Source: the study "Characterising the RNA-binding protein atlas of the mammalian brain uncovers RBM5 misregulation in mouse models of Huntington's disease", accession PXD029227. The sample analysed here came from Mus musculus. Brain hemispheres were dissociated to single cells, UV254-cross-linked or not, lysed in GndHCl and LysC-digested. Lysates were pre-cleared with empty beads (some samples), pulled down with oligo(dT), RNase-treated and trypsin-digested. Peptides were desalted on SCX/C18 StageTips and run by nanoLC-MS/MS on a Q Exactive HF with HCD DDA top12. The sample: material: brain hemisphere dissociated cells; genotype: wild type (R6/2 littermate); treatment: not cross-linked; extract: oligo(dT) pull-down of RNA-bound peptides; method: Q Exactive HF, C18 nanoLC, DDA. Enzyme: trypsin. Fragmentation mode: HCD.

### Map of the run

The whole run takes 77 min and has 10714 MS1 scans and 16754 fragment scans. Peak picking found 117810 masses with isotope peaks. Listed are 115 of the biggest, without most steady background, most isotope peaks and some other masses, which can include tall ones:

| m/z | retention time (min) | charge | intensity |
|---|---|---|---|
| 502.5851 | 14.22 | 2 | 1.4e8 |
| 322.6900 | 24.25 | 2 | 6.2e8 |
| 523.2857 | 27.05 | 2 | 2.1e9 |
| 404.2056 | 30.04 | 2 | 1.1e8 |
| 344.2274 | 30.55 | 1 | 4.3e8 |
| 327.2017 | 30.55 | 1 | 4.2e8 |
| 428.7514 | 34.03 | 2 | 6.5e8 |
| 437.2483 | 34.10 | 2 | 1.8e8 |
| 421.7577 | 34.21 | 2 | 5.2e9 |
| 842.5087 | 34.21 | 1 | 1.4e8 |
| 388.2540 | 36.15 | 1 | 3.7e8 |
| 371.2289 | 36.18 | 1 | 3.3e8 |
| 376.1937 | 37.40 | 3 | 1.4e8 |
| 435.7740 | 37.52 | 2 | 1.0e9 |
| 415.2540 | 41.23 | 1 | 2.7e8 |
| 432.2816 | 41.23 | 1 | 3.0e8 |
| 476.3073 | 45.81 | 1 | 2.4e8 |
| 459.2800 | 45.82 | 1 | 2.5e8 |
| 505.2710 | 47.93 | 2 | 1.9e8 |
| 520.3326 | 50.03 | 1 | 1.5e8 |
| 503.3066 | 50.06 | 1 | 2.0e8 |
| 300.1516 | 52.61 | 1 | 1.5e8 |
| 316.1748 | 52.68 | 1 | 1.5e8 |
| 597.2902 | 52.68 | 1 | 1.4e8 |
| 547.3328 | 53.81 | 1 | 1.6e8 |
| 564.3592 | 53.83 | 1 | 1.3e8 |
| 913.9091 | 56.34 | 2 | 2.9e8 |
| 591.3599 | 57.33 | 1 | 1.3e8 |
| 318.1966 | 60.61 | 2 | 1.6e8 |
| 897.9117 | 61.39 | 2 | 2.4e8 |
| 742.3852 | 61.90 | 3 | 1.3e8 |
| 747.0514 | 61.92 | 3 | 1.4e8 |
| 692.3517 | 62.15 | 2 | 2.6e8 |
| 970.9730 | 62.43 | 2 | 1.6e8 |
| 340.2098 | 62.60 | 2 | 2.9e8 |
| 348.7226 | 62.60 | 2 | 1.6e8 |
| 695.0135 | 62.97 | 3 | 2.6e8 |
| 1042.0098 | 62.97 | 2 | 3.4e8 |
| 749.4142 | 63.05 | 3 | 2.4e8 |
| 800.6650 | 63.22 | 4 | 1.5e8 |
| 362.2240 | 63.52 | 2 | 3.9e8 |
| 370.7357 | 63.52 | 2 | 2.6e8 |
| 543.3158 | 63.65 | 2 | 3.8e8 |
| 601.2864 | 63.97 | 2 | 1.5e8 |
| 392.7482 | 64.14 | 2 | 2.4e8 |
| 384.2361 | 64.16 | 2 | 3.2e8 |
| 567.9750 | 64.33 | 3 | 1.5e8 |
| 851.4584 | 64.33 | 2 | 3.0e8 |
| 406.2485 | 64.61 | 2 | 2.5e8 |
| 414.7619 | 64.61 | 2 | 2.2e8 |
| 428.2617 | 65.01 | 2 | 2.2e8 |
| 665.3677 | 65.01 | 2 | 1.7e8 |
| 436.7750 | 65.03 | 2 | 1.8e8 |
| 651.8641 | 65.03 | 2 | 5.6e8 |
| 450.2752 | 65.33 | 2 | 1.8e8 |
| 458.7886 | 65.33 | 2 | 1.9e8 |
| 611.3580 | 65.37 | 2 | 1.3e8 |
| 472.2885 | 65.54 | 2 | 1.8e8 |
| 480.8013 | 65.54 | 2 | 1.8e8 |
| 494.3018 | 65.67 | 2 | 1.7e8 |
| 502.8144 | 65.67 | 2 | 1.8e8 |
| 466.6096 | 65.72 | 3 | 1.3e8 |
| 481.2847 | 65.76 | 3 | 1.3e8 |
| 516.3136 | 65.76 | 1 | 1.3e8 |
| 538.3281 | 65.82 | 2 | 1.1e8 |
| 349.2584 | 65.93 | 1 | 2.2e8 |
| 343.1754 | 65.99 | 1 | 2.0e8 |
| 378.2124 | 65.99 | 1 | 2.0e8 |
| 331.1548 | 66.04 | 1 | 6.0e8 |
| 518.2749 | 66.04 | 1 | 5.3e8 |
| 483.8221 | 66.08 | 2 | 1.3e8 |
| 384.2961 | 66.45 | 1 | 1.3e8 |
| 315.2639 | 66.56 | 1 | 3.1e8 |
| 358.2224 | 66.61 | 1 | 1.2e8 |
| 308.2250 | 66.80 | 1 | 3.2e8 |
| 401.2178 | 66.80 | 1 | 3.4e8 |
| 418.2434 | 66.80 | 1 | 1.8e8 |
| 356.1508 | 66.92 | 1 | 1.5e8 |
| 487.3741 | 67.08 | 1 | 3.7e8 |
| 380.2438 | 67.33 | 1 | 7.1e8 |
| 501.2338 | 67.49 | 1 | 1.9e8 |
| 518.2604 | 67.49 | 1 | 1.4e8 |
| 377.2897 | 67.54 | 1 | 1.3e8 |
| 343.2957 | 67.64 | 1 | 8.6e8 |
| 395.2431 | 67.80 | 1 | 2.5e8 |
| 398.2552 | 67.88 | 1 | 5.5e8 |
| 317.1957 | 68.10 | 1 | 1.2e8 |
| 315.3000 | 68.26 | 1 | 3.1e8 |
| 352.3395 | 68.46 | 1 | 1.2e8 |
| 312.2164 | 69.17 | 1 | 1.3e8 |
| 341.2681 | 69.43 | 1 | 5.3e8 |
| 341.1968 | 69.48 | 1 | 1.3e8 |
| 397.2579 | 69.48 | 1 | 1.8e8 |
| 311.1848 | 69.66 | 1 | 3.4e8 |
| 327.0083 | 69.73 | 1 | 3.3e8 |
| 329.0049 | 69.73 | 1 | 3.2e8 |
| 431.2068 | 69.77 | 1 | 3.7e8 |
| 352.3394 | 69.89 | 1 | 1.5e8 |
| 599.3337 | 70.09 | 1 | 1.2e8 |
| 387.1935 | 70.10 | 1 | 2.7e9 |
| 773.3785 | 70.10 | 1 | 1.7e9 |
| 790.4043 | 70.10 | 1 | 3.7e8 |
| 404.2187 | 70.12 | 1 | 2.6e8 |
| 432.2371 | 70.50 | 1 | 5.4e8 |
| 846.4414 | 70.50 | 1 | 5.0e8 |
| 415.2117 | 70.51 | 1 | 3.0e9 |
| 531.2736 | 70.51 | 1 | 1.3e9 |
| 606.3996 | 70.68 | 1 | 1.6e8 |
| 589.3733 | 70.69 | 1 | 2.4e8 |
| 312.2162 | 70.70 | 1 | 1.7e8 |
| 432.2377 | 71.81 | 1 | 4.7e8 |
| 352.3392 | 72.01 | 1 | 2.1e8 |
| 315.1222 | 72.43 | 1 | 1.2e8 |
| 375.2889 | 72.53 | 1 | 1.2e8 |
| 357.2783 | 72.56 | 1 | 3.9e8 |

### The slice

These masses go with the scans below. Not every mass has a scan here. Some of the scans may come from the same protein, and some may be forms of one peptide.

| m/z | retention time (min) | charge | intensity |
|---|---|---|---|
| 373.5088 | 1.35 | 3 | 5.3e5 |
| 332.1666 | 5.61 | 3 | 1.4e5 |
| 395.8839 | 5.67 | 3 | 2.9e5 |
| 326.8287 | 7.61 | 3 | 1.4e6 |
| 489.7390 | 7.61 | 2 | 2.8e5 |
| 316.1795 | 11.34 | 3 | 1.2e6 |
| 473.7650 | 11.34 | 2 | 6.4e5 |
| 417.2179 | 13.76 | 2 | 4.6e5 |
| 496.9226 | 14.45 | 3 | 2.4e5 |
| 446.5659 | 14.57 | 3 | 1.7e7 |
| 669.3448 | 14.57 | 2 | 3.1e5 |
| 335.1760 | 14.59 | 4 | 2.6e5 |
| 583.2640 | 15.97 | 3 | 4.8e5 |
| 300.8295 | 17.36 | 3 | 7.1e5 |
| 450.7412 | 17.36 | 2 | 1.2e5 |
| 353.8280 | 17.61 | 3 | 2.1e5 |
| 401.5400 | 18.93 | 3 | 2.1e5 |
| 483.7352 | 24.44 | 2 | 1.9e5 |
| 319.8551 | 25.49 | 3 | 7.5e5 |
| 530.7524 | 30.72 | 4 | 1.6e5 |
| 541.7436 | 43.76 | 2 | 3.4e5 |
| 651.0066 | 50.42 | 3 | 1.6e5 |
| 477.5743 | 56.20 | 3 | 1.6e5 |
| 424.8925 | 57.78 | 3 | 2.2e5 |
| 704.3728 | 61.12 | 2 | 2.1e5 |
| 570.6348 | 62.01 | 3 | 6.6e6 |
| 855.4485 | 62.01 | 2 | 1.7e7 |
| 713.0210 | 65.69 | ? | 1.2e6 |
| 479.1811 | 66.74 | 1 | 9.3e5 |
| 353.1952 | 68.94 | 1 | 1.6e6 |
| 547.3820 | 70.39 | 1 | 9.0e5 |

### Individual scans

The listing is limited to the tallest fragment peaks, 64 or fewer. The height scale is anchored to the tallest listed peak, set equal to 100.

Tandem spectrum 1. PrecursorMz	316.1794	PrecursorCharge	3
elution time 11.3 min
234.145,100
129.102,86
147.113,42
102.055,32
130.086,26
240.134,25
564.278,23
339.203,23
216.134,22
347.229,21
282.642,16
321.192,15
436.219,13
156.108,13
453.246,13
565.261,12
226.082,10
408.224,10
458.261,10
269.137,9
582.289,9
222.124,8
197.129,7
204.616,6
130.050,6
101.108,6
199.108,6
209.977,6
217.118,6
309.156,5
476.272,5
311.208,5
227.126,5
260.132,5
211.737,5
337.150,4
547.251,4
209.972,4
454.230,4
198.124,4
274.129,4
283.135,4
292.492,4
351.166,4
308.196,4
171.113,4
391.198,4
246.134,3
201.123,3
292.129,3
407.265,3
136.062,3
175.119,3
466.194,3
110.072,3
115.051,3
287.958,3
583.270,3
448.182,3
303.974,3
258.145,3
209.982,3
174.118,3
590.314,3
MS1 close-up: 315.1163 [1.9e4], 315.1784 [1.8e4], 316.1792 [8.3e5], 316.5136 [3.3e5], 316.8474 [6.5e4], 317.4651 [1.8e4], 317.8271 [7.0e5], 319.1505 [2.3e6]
Interpreted peaks: 147.11 (y1); 234.15 (y2); 347.23 (y3); 174.12 (y3++); 476.27 (y4); 590.31 (y5); 258.15 (b2); 129.10 (y1-H2O); 130.09 (y1-NH3); 216.13 (y2-H2O); 217.12 (y2-NH3); 458.26 (y4-H2O); 240.13 (b2-H2O); 339.20 (b3-H2O); 453.25 (b4-H2O); 454.23 (b4-NH3); 227.13 (b4-H2O++); 582.29 (b5-H2O); 583.27 (b5-NH3); 102.06 (a1); 201.12 (internal LS); 101.11 (imm(K))
Proposed sequence: EKVNELSK - high, 99%

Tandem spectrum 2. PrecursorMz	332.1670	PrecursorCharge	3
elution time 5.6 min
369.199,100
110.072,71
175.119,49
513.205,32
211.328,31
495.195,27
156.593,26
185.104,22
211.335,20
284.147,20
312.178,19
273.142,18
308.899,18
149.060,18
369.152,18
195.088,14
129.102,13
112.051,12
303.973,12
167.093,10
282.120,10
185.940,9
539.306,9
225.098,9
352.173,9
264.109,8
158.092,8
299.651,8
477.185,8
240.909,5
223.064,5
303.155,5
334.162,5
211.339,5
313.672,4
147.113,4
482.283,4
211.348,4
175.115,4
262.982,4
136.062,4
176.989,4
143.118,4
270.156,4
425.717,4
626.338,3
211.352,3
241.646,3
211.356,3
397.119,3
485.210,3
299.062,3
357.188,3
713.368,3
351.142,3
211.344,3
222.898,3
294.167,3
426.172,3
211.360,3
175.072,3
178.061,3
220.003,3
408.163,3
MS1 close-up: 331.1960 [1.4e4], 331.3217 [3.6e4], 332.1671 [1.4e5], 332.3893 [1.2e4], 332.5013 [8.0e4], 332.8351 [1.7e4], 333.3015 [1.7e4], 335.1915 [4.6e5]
Interpreted peaks: 175.12 (y1); 312.18 (y2); 156.59 (y2++); 369.20 (y3); 185.10 (y3++); 482.28 (y4); 241.65 (y4++); 539.31 (y5); 270.16 (y5++); 626.34 (y6); 313.67 (y6++); 713.37 (y7); 357.19 (y7++); 425.72 (y8++); 284.15 (y8+++); 303.16 (y9+++); 282.12 (b3); 369.15 (b4); 513.21 (b6); 158.09 (y1-NH3); 294.17 (y2-H2O); 352.17 (y3-NH3); 264.11 (b3-H2O); 351.14 (b4-H2O); 495.20 (b6-H2O); 485.21 (a6); 167.09 (internal GH-CO); 175.07 (internal SS); 195.09 (internal GH); 225.10 (internal HS); 110.07 (imm(H))
Proposed sequence: SGHSSGLGHR - high, 99%

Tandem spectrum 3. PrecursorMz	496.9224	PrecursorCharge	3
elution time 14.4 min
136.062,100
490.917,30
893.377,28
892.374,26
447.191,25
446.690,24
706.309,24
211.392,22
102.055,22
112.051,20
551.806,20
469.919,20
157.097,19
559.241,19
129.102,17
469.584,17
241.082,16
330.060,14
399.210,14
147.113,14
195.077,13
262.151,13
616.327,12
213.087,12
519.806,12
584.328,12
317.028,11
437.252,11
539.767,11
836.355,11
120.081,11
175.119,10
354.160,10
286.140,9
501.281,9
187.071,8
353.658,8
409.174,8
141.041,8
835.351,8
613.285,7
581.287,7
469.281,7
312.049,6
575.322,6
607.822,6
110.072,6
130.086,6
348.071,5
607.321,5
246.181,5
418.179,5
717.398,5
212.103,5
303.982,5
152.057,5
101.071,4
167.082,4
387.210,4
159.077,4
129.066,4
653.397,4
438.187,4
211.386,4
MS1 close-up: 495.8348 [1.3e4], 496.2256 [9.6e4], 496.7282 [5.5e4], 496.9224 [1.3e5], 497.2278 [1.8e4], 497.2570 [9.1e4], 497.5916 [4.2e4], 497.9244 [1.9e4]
Interpreted peaks: 147.11 (y1); 246.18 (y2); 717.40 (y6); 437.25 (y7++); 501.28 (y8++); 551.81 (y9++); 616.33 (y10++); 129.10 (y1-H2O); 130.09 (y1-NH3); 653.40 (y6-CH4SO); 469.28 (y8-CH4SO++); 519.81 (y9-CH4SO++); 584.33 (y10-CH4SO++); 607.32 (y10-H2O++); 241.08 (b2-NH3); 539.77 (b9-H2O++); 613.29 (b10-H2O++); 101.07 (a1); 490.92 (precursor-H2O+++); 102.06 (imm(E)); 607.82 (y10-H2O++ M+1)
Proposed sequence: QEETQRPVQM[+15.9949]VK - high, 99%

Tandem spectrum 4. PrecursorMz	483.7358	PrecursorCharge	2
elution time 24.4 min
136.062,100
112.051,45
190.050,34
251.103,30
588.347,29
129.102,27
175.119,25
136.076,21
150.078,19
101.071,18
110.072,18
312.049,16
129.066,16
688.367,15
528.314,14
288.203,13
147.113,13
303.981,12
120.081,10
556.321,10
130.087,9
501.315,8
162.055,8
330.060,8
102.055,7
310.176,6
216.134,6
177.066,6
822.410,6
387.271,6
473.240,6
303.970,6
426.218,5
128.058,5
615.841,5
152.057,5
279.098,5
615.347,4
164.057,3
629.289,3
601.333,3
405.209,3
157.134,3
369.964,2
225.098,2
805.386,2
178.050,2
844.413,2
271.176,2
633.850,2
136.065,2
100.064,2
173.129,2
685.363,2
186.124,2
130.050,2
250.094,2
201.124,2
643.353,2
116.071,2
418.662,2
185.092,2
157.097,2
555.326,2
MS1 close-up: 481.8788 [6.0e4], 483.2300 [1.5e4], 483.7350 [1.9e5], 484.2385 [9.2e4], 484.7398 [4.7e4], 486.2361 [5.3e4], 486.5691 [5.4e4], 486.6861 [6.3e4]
Interpreted peaks: 147.11 (y1); 310.18 (y2); 473.24 (y3); 601.33 (y4); 688.37 (y5); 426.22 (y6++); 279.10 (b2); 129.10 (y1-H2O); 130.09 (y1-NH3); 251.10 (a2); 136.08 (imm(Y))
Proposed sequence: DYSKYYK - fairly high, 90%

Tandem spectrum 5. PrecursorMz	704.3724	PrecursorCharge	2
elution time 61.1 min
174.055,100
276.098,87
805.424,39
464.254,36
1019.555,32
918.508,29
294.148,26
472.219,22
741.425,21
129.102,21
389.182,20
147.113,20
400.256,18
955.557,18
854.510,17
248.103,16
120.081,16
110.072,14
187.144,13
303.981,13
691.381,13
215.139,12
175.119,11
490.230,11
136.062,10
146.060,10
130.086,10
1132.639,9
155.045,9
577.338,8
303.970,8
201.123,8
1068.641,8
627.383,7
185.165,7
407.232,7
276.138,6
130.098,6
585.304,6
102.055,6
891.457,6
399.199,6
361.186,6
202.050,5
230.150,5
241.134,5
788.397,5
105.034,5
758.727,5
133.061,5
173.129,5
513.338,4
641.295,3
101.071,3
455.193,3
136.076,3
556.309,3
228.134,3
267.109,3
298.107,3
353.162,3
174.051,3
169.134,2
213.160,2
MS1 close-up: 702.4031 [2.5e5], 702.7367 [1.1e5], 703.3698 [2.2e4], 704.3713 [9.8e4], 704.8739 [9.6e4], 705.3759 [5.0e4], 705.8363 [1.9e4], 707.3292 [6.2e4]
Interpreted peaks: 147.11 (y1); 294.15 (y2); 407.23 (y3); 464.25 (y4); 577.34 (y5); 691.38 (y6); 805.42 (y7); 918.51 (y8); 1019.56 (y9); 1132.64 (y10); 276.10 (b2); 389.18 (b3); 490.23 (b4); 129.10 (y1-H2O); 130.09 (y1-NH3); 230.15 (y2-CH4SO); 276.14 (y2-H2O); 400.26 (y4-CH4SO); 513.34 (y5-CH4SO); 627.38 (y6-CH4SO); 741.43 (y7-CH4SO); 788.40 (y7-NH3); 854.51 (y8-CH4SO); 955.56 (y9-CH4SO); 1068.64 (y10-CH4SO); 472.22 (b4-H2O); 585.30 (b5-H2O); 248.10 (a2); 361.19 (a3); 187.14 (internal LT-CO); 215.14 (internal LT); 228.13 (internal IN); 399.20 (internal NNIG)
Proposed sequence: GW[+31.9898]LTINNIGIM[+15.9949]K - fairly high, 90%

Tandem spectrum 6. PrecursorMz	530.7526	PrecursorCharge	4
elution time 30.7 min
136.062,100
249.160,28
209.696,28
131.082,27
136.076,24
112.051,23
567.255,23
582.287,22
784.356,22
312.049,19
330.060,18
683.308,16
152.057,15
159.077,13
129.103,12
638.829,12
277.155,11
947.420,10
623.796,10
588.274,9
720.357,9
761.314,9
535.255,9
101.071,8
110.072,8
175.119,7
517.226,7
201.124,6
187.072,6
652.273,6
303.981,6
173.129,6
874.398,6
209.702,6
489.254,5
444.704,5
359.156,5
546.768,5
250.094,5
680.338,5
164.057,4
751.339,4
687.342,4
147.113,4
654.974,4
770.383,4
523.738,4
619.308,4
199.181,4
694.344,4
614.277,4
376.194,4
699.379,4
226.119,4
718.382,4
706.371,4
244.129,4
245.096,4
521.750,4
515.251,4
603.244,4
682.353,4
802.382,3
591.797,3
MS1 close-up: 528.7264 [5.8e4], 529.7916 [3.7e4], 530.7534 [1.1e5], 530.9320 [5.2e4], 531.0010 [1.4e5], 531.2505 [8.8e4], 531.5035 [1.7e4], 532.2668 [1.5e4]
Interpreted peaks: 175.12 (y1); 376.19 (y4); 652.27 (y6); 751.34 (y7); 444.70 (y8++); 523.74 (y10++); 567.26 (y11++); 623.80 (y12++); 680.34 (y13++); 802.38 (y15++); 535.26 (y15+++); 159.08 (b2); 517.23 (b5); 614.28 (b6); 761.31 (b7); 874.40 (b8); 588.27 (y6-CH4SO); 687.34 (y7-CH4SO); 591.80 (y12-CH4SO++); 770.38 (y15-CH4SO++); 131.08 (a2); 359.16 (internal DKD); 110.07 (imm(H))
Proposed sequence: SADKDPM[+15.9949]LLSGTHVM[+15.9949]EGSGR - high, 99%

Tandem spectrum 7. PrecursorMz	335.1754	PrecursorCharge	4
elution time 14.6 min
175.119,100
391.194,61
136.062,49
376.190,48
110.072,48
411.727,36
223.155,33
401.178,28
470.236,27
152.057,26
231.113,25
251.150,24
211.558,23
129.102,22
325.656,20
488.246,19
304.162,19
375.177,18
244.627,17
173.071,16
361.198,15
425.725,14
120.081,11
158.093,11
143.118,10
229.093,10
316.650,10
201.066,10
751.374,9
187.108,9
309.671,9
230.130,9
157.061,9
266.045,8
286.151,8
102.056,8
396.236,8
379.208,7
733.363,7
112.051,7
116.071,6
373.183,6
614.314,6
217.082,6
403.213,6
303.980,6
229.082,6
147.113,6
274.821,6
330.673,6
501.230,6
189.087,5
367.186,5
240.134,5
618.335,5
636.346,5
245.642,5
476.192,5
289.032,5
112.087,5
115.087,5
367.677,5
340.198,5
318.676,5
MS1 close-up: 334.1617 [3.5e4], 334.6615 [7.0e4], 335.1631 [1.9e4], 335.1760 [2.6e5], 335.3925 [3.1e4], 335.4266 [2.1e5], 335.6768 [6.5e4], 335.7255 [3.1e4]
Interpreted peaks: 175.12 (y1); 304.16 (y2); 391.19 (y3); 488.25 (y4); 244.63 (y4++); 251.15 (b2); 379.21 (b3); 636.35 (b5); 318.68 (b5++); 751.37 (b6); 376.19 (b6++); 425.73 (b7++); 158.09 (y1-NH3); 286.15 (y2-H2O); 373.18 (y3-H2O); 470.24 (y4-H2O); 361.20 (b3-H2O); 245.64 (b4-NH3++); 618.34 (b5-H2O); 309.67 (b5-H2O++); 733.36 (b6-H2O); 367.19 (b6-H2O++); 367.68 (b6-NH3++); 223.16 (a2); 330.67 (precursor-H2O++++); 189.09 (internal SE-CO); 217.08 (internal SE); 501.23 (internal QKED); 102.06 (imm(E)); 110.07 (imm(H)); 112.09 (imm(R-NH3))
Proposed sequence: HIQKEDVPSER - high, 99%

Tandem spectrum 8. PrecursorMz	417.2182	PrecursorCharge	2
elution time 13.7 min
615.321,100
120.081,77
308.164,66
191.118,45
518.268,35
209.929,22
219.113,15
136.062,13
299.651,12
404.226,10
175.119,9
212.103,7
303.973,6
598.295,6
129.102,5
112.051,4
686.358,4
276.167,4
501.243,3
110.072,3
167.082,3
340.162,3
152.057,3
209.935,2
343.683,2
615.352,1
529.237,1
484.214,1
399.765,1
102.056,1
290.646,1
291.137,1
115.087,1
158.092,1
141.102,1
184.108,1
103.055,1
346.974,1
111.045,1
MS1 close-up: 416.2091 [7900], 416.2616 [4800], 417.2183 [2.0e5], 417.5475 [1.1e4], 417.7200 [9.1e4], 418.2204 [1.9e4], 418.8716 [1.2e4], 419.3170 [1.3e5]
Interpreted peaks: 175.12 (y1); 276.17 (y2); 404.23 (y3); 518.27 (y4); 615.32 (y5); 308.16 (y5++); 686.36 (y6); 343.68 (y6++); 219.11 (b2); 158.09 (y1-NH3); 501.24 (y4-NH3); 598.30 (y5-NH3); 299.65 (y5-NH3++); 191.12 (a2); 184.11 (internal PN-CO); 212.10 (internal PN); 340.16 (internal PNQ); 120.08 (imm(F))
Proposed sequence: FAPNQTR - high, 99%

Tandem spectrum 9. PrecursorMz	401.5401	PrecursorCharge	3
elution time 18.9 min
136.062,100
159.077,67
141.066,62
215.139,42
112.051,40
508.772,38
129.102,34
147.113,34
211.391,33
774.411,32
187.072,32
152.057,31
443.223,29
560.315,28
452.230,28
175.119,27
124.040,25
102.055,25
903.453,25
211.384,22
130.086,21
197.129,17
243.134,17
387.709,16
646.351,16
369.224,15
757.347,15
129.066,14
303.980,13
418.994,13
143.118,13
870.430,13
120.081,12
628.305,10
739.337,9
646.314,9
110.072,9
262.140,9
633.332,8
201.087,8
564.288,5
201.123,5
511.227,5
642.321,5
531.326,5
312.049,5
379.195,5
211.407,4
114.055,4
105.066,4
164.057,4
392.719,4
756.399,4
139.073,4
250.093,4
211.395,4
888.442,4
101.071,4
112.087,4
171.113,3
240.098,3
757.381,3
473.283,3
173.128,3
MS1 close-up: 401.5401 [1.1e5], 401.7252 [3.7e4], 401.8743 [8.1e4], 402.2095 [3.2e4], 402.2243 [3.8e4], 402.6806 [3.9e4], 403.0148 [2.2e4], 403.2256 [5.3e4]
Interpreted peaks: 147.11 (y1); 262.14 (y2); 531.33 (y4); 646.35 (y5); 774.41 (y6); 387.71 (y6++); 903.45 (y7); 452.23 (y7++); 508.77 (y8++); 187.07 (b2); 129.10 (y1-H2O); 130.09 (y1-NH3); 756.40 (y6-H2O); 757.38 (y6-NH3); 379.20 (y6-NH3++); 443.22 (y7-H2O++); 564.29 (y9-H2O++); 159.08 (a2); 101.07 (imm(Q)); 102.06 (imm(E)); 112.09 (imm(R-NH3))
Proposed sequence: GEIEQDRIDK - high, 99%

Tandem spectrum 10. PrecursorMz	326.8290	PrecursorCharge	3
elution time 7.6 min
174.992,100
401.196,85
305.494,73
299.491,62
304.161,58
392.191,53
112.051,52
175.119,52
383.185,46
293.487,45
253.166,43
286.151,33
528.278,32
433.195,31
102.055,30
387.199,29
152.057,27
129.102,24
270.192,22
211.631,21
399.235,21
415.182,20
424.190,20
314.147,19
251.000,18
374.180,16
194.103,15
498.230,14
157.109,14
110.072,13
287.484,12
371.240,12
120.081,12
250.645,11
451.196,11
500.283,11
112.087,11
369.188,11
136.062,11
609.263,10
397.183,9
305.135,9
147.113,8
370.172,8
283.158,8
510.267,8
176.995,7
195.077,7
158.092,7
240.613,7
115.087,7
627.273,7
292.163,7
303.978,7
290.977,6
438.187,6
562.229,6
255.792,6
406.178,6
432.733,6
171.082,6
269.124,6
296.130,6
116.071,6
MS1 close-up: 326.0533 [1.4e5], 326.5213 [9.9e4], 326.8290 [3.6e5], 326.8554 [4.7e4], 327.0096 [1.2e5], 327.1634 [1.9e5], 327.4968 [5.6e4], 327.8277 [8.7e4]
Interpreted peaks: 175.12 (y1); 304.16 (y2); 451.20 (y3); 433.20 (y6++); 270.19 (b2); 399.24 (b3); 528.28 (b4); 157.11 (y1-H2O); 158.09 (y1-NH3); 286.15 (y2-H2O); 387.20 (y3-CH4SO); 562.23 (y4-H2O); 401.20 (y6-CH4SO++); 424.19 (y6-H2O++); 253.17 (b2-NH3); 510.27 (b4-H2O); 371.24 (a3); 500.28 (a4); 305.49 (precursor-CH4SO+++); 102.06 (imm(E)); 112.09 (imm(R-NH3))
Proposed sequence: LREEM[+15.9949]ER - high, 99%

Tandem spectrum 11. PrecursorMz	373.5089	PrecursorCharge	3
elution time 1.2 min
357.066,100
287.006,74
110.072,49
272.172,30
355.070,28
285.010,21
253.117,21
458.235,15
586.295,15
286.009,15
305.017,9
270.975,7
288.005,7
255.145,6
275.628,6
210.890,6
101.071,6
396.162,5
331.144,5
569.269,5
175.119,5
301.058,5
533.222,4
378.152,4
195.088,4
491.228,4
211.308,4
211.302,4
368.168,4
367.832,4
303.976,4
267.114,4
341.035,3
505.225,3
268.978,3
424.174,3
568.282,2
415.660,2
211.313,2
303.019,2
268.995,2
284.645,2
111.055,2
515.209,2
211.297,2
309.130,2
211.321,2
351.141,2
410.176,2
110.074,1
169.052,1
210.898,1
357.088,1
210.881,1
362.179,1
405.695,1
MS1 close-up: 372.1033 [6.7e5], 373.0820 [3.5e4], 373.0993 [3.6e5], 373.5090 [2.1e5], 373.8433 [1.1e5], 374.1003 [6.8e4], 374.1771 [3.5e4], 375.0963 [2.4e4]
Interpreted peaks: 175.12 (y1); 272.17 (y2); 458.24 (y4); 586.30 (y5); 362.18 (y6++); 405.70 (y7++); 491.23 (y9++); 195.09 (b2); 309.13 (b3); 396.16 (b4); 533.22 (b5); 267.11 (b5++); 331.14 (b6++); 424.17 (b8++); 255.15 (y2-NH3); 568.28 (y5-H2O); 569.27 (y5-NH3); 284.65 (y5-H2O++); 378.15 (b4-H2O); 515.21 (b5-H2O); 351.14 (b7-NH3++); 415.66 (b8-NH3++); 368.17 (a4); 505.23 (a5); 367.83 (precursor-NH3+++); 410.18 (internal SHQG); 101.07 (imm(Q)); 110.07 (imm(H))
Proposed sequence: HGNSHQGEPR - high, 99%

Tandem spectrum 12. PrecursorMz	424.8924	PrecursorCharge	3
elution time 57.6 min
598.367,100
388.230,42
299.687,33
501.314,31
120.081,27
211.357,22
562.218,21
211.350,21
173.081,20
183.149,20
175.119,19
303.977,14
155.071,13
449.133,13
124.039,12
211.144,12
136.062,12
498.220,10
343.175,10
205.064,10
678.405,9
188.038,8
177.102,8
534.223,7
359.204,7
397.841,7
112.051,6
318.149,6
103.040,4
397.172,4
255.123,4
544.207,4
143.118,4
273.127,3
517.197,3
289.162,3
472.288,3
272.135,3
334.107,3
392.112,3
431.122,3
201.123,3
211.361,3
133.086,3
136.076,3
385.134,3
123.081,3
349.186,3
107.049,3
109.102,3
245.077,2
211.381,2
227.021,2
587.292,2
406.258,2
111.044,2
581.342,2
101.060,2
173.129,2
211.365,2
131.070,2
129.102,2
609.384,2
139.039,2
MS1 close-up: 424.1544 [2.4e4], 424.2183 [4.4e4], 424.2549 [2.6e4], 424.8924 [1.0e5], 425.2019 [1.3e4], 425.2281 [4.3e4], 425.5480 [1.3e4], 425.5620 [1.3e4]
Interpreted peaks: 175.12 (y1); 289.16 (y2); 388.23 (y3); 501.31 (y4); 598.37 (y5); 299.69 (y5++); 205.06 (b2); 334.11 (b3); 449.13 (b4); 562.22 (b5); 272.14 (y2-NH3); 581.34 (y5-NH3); 385.13 (b4-CH4SO); 431.12 (b4-H2O); 498.22 (b5-CH4SO); 544.21 (b5-H2O); 534.22 (a5); 183.15 (internal IP-CO); 211.14 (internal IP); 245.08 (internal ED); 392.11 (internal M[+15.9949]ED)
Proposed sequence: GM[+15.9949]EDLIPLVNR - high, 99%

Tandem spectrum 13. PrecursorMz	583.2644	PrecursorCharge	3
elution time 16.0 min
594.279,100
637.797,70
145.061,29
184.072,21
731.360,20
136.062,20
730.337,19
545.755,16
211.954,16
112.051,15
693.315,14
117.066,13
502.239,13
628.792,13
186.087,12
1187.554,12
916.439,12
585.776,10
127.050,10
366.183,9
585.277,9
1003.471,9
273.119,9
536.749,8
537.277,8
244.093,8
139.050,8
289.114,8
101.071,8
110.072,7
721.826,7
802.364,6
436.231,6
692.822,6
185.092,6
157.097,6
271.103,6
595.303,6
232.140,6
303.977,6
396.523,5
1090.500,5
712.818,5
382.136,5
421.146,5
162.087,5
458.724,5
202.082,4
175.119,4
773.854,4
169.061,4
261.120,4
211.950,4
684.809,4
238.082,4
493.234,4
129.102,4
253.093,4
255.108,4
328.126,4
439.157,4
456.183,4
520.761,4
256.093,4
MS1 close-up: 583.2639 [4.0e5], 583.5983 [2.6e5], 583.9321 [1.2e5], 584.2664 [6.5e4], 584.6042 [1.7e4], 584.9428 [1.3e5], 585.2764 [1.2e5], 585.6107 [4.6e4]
Interpreted peaks: 175.12 (y1); 232.14 (y2); 436.23 (y4); 537.28 (y5); 731.36 (y7); 366.18 (y7++); 916.44 (y9); 458.72 (y9++); 1003.47 (y10); 502.24 (y10++); 1090.50 (y11); 545.76 (y11++); 1187.55 (y12); 594.28 (y12++); 637.80 (y13++); 730.34 (y15++); 773.85 (y16++); 802.36 (y17++); 145.06 (b2); 202.08 (b3); 289.11 (b4); 493.23 (y10-H2O++); 536.75 (y11-H2O++); 585.28 (y12-H2O++); 628.79 (y13-H2O++); 692.82 (y14-H2O++); 693.32 (y14-NH3++); 721.83 (y15-NH3++); 127.05 (b2-H2O); 184.07 (b3-H2O); 271.10 (b4-H2O); 328.13 (b5-H2O); 456.18 (b6-H2O); 117.07 (a2); 261.12 (a4); 157.10 (internal SP-CO); 185.09 (internal SP); 186.09 (internal GQ); 255.11 (internal SGQ-H2O); 273.12 (internal SGQ); 101.07 (imm(Q)); 110.07 (imm(H)); 585.78 (y12-H2O++ M+1)
Proposed sequence: GSGSGQSPSSGQHGTGFGR - high, 99%

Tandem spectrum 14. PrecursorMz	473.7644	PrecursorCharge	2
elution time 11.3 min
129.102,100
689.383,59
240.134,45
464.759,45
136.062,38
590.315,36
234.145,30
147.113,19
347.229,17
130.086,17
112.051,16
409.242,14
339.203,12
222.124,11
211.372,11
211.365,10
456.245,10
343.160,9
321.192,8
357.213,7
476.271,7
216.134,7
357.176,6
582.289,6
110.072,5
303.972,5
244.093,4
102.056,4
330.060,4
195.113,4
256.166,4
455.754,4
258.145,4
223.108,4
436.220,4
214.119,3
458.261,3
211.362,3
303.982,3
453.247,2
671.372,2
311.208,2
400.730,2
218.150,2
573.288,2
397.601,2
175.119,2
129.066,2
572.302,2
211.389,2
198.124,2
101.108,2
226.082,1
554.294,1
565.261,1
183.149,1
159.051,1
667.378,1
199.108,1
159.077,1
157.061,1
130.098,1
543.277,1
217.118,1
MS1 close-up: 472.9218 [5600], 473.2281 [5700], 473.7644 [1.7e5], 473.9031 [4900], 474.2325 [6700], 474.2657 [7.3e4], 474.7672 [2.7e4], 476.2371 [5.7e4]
Same neutral mass as scan 1, in a different charge state and at about the same time. Recurring here: that scan's b2, y1, y2, y3, y4 and y5.
Interpreted peaks: 147.11 (y1); 234.15 (y2); 347.23 (y3); 476.27 (y4); 590.32 (y5); 689.38 (y6); 409.24 (y7++); 258.15 (b2); 357.21 (b3); 129.10 (y1-H2O); 130.09 (y1-NH3); 216.13 (y2-H2O); 217.12 (y2-NH3); 458.26 (y4-H2O); 572.30 (y5-H2O); 573.29 (y5-NH3); 671.37 (y6-H2O); 400.73 (y7-NH3++); 240.13 (b2-H2O); 339.20 (b3-H2O); 453.25 (b4-H2O); 582.29 (b5-H2O); 102.06 (a1); 464.76 (precursor-H2O++); 214.12 (internal VN); 226.08 (internal NE-H2O); 244.09 (internal NE); 343.16 (internal VNE); 357.18 (internal NEL); 456.25 (internal VNEL); 101.11 (imm(K))
Proposed sequence: EKVNELSK - high, 99%

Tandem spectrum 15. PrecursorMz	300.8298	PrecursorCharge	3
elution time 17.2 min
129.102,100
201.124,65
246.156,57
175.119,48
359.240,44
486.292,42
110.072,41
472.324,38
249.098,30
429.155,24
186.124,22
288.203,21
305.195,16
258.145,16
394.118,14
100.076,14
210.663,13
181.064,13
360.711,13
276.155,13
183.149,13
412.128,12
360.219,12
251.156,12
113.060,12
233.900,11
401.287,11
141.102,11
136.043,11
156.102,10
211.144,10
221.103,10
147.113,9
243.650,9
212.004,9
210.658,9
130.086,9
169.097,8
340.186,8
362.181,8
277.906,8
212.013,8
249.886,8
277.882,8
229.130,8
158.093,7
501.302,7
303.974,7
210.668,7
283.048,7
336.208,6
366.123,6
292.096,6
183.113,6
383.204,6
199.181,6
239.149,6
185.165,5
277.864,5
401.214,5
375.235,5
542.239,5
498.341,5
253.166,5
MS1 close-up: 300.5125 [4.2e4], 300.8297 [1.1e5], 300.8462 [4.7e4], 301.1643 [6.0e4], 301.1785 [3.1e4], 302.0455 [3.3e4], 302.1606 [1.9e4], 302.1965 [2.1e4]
Interpreted peaks: 175.12 (y1); 246.16 (y2); 359.24 (y3); 472.32 (y4); 305.20 (y5++); 292.10 (b2); 429.16 (b3); 542.24 (b4); 158.09 (y1-NH3); 229.13 (y2-NH3); 360.71 (y6-NH3++); 412.13 (b3-NH3); 136.04 (a1); 110.07 (imm(H))
Proposed sequence: M[+31.9898]QHLIAR - fairly high, 90%

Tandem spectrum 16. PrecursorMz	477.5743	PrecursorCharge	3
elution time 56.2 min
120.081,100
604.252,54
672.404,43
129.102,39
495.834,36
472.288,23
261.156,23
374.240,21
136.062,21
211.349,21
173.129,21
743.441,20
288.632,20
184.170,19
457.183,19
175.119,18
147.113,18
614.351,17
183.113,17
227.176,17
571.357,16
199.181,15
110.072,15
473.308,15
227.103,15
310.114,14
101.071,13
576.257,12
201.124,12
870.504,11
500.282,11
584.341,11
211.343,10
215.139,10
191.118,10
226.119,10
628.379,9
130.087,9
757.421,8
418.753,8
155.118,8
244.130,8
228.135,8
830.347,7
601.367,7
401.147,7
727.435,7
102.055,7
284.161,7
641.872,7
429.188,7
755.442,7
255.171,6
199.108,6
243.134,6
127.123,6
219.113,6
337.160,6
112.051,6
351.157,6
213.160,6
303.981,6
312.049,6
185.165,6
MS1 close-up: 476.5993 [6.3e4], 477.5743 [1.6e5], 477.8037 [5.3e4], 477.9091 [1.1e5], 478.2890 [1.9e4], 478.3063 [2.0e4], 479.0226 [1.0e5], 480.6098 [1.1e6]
Interpreted peaks: 147.11 (y1); 261.16 (y2); 374.24 (y3); 473.31 (y4); 601.37 (y5); 310.11 (b3); 457.18 (b4); 604.25 (b5); 351.16 (b6++); 830.35 (b7); 129.10 (y1-H2O); 130.09 (y1-NH3); 244.13 (y2-NH3); 584.34 (y5-NH3); 429.19 (a4); 576.26 (a5); 101.07 (imm(Q)); 102.06 (imm(E)); 110.07 (imm(H)); 120.08 (imm(F))
Proposed sequence: N[+0.9840]GHFFPEQVLNK - high, 98%

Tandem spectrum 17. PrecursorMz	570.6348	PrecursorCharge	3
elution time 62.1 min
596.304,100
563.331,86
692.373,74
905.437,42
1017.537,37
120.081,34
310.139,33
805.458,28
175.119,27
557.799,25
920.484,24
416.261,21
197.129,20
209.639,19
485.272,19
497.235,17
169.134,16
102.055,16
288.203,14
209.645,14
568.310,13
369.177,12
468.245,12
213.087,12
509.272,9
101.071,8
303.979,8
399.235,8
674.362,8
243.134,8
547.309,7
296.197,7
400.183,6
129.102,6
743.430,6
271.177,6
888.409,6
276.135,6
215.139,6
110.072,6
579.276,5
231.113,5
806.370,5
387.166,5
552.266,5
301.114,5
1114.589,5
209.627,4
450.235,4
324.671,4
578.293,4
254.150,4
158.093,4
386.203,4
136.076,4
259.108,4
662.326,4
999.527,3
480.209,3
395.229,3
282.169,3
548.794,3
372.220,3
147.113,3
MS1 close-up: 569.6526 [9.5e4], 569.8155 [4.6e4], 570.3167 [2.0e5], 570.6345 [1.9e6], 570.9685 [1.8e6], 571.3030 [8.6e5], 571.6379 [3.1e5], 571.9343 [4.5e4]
Interpreted peaks: 175.12 (y1); 288.20 (y2); 416.26 (y3); 563.33 (y4); 282.17 (y4++); 692.37 (y5); 805.46 (y6); 920.48 (y7); 1017.54 (y8); 509.27 (y8++); 1114.59 (y9); 557.80 (y9++); 197.13 (b2); 296.20 (b3); 468.25 (b5); 596.30 (b6); 905.44 (b9); 158.09 (y1-NH3); 271.18 (y2-NH3); 399.24 (y3-NH3); 674.36 (y5-H2O); 999.53 (y8-H2O); 548.79 (y9-H2O++); 450.24 (b5-H2O); 578.29 (b6-H2O); 579.28 (b6-NH3); 888.41 (b9-NH3); 169.13 (a2); 568.31 (a6); 213.09 (internal PD); 215.14 (internal IE-CO); 243.13 (internal IE); 254.15 (internal PVG); 276.14 (internal FQ); 301.11 (internal GDQ); 310.14 (internal PPD); 369.18 (internal PVGD); 400.18 (internal VGDQ); 497.24 (internal PVGDQ); 552.27 (internal PPDIE); 101.07 (imm(Q)); 102.06 (imm(E)); 120.08 (imm(F))
Proposed sequence: VPVGDQPPDIEFQIR - high, 99%

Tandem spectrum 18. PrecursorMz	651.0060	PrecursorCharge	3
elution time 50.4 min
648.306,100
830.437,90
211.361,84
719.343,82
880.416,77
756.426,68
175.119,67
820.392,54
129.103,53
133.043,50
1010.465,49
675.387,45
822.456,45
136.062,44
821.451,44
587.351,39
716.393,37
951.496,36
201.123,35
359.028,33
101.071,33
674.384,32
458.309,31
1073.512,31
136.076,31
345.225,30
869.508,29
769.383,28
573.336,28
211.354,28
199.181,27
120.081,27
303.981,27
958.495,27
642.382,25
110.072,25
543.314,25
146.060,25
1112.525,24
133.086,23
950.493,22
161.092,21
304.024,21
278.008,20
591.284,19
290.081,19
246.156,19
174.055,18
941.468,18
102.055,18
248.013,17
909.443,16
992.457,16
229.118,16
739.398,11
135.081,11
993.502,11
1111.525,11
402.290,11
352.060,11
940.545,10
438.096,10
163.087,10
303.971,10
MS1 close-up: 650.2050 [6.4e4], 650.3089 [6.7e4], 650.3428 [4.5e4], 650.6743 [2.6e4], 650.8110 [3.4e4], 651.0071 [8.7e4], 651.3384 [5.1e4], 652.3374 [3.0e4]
Interpreted peaks: 175.12 (y1); 246.16 (y2); 345.23 (y3); 458.31 (y4); 587.35 (y5); 716.39 (y6); 830.44 (y7); 958.50 (y8); 229.12 (b2); 880.42 (b8); 993.50 (b9); 941.47 (y8-NH3); 201.12 (a2); 101.07 (imm(Q)); 102.06 (imm(E)); 110.07 (imm(H))
Proposed sequence: DLVHTEGQLQNEEIVAR - fairly high, 90%

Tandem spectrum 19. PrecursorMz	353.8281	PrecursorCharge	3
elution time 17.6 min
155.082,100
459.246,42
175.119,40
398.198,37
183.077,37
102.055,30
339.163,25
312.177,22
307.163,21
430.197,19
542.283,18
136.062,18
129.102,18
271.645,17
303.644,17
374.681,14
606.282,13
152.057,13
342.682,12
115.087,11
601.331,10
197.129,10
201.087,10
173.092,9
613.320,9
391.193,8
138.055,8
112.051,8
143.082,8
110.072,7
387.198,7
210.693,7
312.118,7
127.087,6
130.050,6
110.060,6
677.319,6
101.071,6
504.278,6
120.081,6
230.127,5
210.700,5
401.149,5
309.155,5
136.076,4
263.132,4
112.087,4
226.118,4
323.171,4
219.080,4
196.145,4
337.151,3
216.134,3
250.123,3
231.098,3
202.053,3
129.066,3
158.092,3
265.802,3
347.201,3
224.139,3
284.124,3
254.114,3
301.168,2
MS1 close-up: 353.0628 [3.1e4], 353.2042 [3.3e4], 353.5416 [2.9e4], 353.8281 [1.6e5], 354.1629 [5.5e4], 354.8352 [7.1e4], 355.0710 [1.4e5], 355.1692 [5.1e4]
Interpreted peaks: 175.12 (y1); 312.18 (y2); 459.25 (y3); 230.13 (y3++); 606.28 (y4); 303.64 (y4++); 677.32 (y5); 339.16 (y5++); 374.68 (y6++); 250.12 (y6+++); 430.20 (y7++); 201.09 (b2); 312.12 (b3); 158.09 (y1-NH3); 542.28 (y4-CH4SO); 271.65 (y4-CH4SO++); 613.32 (y5-CH4SO); 307.16 (y5-CH4SO++); 342.68 (y6-CH4SO++); 398.20 (y7-CH4SO++); 183.08 (b2-H2O); 102.06 (a1); 173.09 (a2); 284.12 (a3); 115.09 (internal AA-CO); 143.08 (internal AA); 219.08 (internal AM[+15.9949]); 254.11 (internal AE[-18.0106]A); 401.15 (internal E[-18.0106]AAM[+15.9949]); 110.07 (imm(H)); 112.09 (imm(R-NH3)); 120.08 (imm(F))
Proposed sequence: EAE[-18.0106]AAM[+15.9949]FHR - fairly high, 90%

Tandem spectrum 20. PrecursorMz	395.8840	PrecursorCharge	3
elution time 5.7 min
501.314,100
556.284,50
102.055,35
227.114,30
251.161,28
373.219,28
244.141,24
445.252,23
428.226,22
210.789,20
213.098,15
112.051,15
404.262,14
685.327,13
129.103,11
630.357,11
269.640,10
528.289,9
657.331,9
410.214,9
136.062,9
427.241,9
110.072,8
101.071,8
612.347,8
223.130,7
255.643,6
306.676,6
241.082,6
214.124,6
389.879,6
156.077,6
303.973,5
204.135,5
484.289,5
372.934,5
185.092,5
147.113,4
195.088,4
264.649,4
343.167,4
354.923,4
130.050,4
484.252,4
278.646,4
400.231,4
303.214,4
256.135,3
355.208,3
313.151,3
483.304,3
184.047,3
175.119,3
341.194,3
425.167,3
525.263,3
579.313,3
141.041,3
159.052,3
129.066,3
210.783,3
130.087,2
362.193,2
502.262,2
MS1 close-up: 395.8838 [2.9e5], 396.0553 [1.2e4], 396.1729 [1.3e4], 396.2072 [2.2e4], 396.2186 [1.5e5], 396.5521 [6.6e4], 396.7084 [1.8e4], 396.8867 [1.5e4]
Interpreted peaks: 147.11 (y1); 303.21 (y2); 404.26 (y3); 501.31 (y4); 251.16 (y4++); 630.36 (y5); 244.14 (b2); 341.19 (b3); 428.23 (b4); 556.28 (b5); 278.65 (b5++); 685.33 (b6); 343.17 (b6++); 129.10 (y1-H2O); 130.09 (y1-NH3); 483.30 (y4-H2O); 484.29 (y4-NH3); 612.35 (y5-H2O); 306.68 (y5-H2O++); 227.11 (b2-NH3); 410.21 (b4-H2O); 269.64 (b5-H2O++); 400.23 (a4); 528.29 (a5); 657.33 (a6); 389.88 (precursor-H2O+++); 185.09 (internal PS); 313.15 (internal PSQ); 355.21 (internal PTR); 484.25 (internal EPTR); 101.07 (imm(Q)); 102.06 (imm(E))
Proposed sequence: SRPSQEPTRK - high, 99%

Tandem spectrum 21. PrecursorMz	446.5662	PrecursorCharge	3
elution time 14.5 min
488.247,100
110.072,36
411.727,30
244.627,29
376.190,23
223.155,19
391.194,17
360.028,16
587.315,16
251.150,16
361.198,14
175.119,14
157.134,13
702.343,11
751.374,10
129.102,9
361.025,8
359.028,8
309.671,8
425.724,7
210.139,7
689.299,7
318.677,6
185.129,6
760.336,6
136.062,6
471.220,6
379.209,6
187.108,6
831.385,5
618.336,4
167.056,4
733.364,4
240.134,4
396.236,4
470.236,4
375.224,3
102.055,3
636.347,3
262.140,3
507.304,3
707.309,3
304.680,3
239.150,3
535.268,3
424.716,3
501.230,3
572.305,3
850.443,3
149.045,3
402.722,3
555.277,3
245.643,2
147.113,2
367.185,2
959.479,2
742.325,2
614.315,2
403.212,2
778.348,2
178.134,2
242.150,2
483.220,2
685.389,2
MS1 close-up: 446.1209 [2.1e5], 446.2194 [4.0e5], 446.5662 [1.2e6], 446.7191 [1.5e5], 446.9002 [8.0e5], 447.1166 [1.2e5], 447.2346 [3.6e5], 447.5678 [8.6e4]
The same neutral mass as scan 7, at another charge and at about the same time. The peaks in common include scan 7's b5++, b6, b6++, b7++, y1, y3, y4 and y4++.
Interpreted peaks: 175.12 (y1); 391.19 (y3); 488.25 (y4); 244.63 (y4++); 587.32 (y5); 702.34 (y6); 831.39 (y7); 959.48 (y8); 251.15 (b2); 379.21 (b3); 507.30 (b4); 636.35 (b5); 318.68 (b5++); 751.37 (b6); 376.19 (b6++); 850.44 (b7); 425.72 (b7++); 470.24 (y4-H2O); 471.22 (y4-NH3); 535.27 (y9-H2O++); 361.20 (b3-H2O); 245.64 (b4-NH3++); 618.34 (b5-H2O); 309.67 (b5-H2O++); 733.36 (b6-H2O); 367.19 (b6-H2O++); 223.16 (a2); 242.15 (internal IQ); 501.23 (internal QKED); 102.06 (imm(E)); 110.07 (imm(H))
Proposed sequence: HIQKEDVPSER - high, 99%

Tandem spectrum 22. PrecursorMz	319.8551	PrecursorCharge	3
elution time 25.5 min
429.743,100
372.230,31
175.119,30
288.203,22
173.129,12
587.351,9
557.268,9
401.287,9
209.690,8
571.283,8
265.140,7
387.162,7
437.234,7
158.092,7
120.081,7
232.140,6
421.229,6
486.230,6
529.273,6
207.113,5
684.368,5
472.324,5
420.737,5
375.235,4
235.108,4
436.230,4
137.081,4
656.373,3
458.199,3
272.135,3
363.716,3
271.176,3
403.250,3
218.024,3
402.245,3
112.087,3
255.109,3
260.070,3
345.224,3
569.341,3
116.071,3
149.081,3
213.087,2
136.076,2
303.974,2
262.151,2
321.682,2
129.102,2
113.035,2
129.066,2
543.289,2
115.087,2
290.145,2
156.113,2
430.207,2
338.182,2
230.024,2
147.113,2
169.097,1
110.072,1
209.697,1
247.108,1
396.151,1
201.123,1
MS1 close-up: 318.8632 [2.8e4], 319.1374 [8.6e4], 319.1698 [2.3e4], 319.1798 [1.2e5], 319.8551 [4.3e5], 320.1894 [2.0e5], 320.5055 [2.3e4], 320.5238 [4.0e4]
Interpreted peaks: 175.12 (y1); 288.20 (y2); 401.29 (y3); 472.32 (y4); 486.23 (b4); 557.27 (b5); 158.09 (y1-NH3); 271.18 (y2-NH3); 569.34 (y5-NH3); 235.11 (b4-NH3++); 529.27 (a5); 112.09 (imm(R-NH3))
Proposed sequence: KENNALLR - low, 60%; or AEREALLR - very low, 30%; or ERAEALIR - very low, 5%
The fragments do not clearly separate these candidates.

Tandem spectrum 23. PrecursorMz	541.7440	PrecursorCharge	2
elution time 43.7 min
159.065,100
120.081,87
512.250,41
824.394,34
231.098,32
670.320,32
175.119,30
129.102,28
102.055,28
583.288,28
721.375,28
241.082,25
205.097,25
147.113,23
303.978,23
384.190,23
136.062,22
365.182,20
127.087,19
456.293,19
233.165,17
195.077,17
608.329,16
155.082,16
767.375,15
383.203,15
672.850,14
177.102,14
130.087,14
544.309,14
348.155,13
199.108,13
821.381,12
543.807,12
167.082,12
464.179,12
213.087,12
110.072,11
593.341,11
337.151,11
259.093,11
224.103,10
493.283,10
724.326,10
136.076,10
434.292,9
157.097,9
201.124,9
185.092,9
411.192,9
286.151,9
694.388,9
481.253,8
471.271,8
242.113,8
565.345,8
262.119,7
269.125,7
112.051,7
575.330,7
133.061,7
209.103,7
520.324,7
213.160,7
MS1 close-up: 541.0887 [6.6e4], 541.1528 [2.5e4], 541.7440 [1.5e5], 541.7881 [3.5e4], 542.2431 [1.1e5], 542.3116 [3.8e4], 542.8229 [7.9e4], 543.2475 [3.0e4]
Interpreted peaks: 147.11 (y1); 365.18 (y2); 512.25 (y3); 583.29 (y4); 670.32 (y5); 767.38 (y6); 384.19 (y6++); 824.39 (y7); 259.09 (b2); 129.10 (y1-H2O); 130.09 (y1-NH3); 348.16 (y2-NH3); 241.08 (b2-H2O); 102.06 (a1); 231.10 (a2); 224.10 (internal GPS-H2O); 242.11 (internal GPS); 120.08 (imm(F))
Proposed sequence: EEGPSAFW[+31.9898]K - fairly high, 90%

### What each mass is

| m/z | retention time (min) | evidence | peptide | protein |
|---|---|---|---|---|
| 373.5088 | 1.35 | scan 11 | HGNSHQGEPR | KRT10 of Homo sapiens (or a close relative), a contaminant |
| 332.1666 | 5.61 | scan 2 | SGHSSGLGHR | HRNR of Homo sapiens, a contaminant |
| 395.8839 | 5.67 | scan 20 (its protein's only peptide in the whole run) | SRPSQEPTRK | Dnajb1 (rests on one peptide) |
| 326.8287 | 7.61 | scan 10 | LREEM[+15.9949]ER | Dnm1 (or a close relative) |
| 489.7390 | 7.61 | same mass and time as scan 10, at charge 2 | LREEM[+15.9949]ER | Dnm1 (or a close relative) |
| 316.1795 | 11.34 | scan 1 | EKVNELSK | CSN1S1 of Bos taurus, a contaminant |
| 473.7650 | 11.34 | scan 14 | EKVNELSK | CSN1S1 of Bos taurus, a contaminant |
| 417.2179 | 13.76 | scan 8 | FAPNQTR | Epb41l1 |
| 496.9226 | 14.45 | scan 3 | QEETQRPVQM[+15.9949]VK | Ehd3 |
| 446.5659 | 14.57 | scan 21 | HIQKEDVPSER | CSN1S1 of Bos taurus, a contaminant |
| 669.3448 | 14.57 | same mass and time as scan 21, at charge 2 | HIQKEDVPSER | CSN1S1 of Bos taurus, a contaminant |
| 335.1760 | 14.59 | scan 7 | HIQKEDVPSER | CSN1S1 of Bos taurus, a contaminant |
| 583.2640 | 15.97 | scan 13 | GSGSGQSPSSGQHGTGFGR | HRNR of Homo sapiens, a contaminant |
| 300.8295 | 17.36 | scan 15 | M[+31.9898]QHLIAR | Pkm |
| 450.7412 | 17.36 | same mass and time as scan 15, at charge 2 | M[+31.9898]QHLIAR | Pkm |
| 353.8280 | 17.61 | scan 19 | EAE[-18.0106]AAM[+15.9949]FHR | a variant or close relative of Pkm |
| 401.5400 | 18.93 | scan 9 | GEIEQDRIDK | a variant or close relative of Atp2b2 |
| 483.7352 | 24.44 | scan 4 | DYSKYYK | KRT10 of Homo sapiens (or a close relative), a contaminant |
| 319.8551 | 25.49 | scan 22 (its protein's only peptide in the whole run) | KENNALLR (uncertain) | Ncoa3, if the peptide is right (rests on one peptide) |
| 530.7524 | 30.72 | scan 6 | SADKDPM[+15.9949]LLSGTHVM[+15.9949]EGSGR | a variant or close relative of Atp2b2 |
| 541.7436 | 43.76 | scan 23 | EEGPSAFW[+31.9898]K | Slc25a12 |
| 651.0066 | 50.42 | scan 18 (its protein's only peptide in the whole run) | DLVHTEGQLQNEEIVAR | Ift25 (rests on one peptide) |
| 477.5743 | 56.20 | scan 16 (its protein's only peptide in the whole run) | N[+0.9840]GHFFPEQVLNK | Pik3r4 (rests on one peptide) |
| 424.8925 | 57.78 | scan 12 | GM[+15.9949]EDLIPLVNR | Dnm1 |
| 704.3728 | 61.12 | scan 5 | GW[+31.9898]LTINNIGIM[+15.9949]K | Dnm1 |
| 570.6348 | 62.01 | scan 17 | VPVGDQPPDIEFQIR | Dnm1 |
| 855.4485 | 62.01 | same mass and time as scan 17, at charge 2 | VPVGDQPPDIEFQIR | Dnm1 |
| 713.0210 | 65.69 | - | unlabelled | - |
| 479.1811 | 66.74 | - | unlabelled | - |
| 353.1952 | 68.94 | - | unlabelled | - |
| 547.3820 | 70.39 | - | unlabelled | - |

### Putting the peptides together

- Scans 1, 7, 14 and 21: 2 peptides of Alpha-S1-casein (CSN1S1, P02662, Bos taurus), a common contaminant. These scans cover residues 50-57 and 95-105 of its 214 residues.
- Scans 2 and 13: 2 peptides of Hornerin (HRNR, Q86YZ3, Homo sapiens), a common contaminant. These scans cover residues 430-448 and 1044-1053 of its 2850 residues.
- Scans 4 and 11: 2 peptides of Keratin, type I cytoskeletal 10 (KRT10, P13645, Homo sapiens), a common contaminant. These scans cover residues 185-201 of its 584 residues.
- Scans 5, 10, 12 and 17: 4 peptides of Dynamin-1 (Dnm1, P39053). These scans cover residues 5-15, 143-157, 452-458 and 524-535 of its 867 residues. 1 of the peptides could also come from a close relative.
- Scans 6 and 9: 2 peptides of Plasma membrane calcium-transporting ATPase 2 (Atp2b2, Q9R0K7) or of its close relatives.
- Scans 15 and 19: 2 peptides of Pyruvate kinase PKM (Pkm, P52480) or of its close relatives.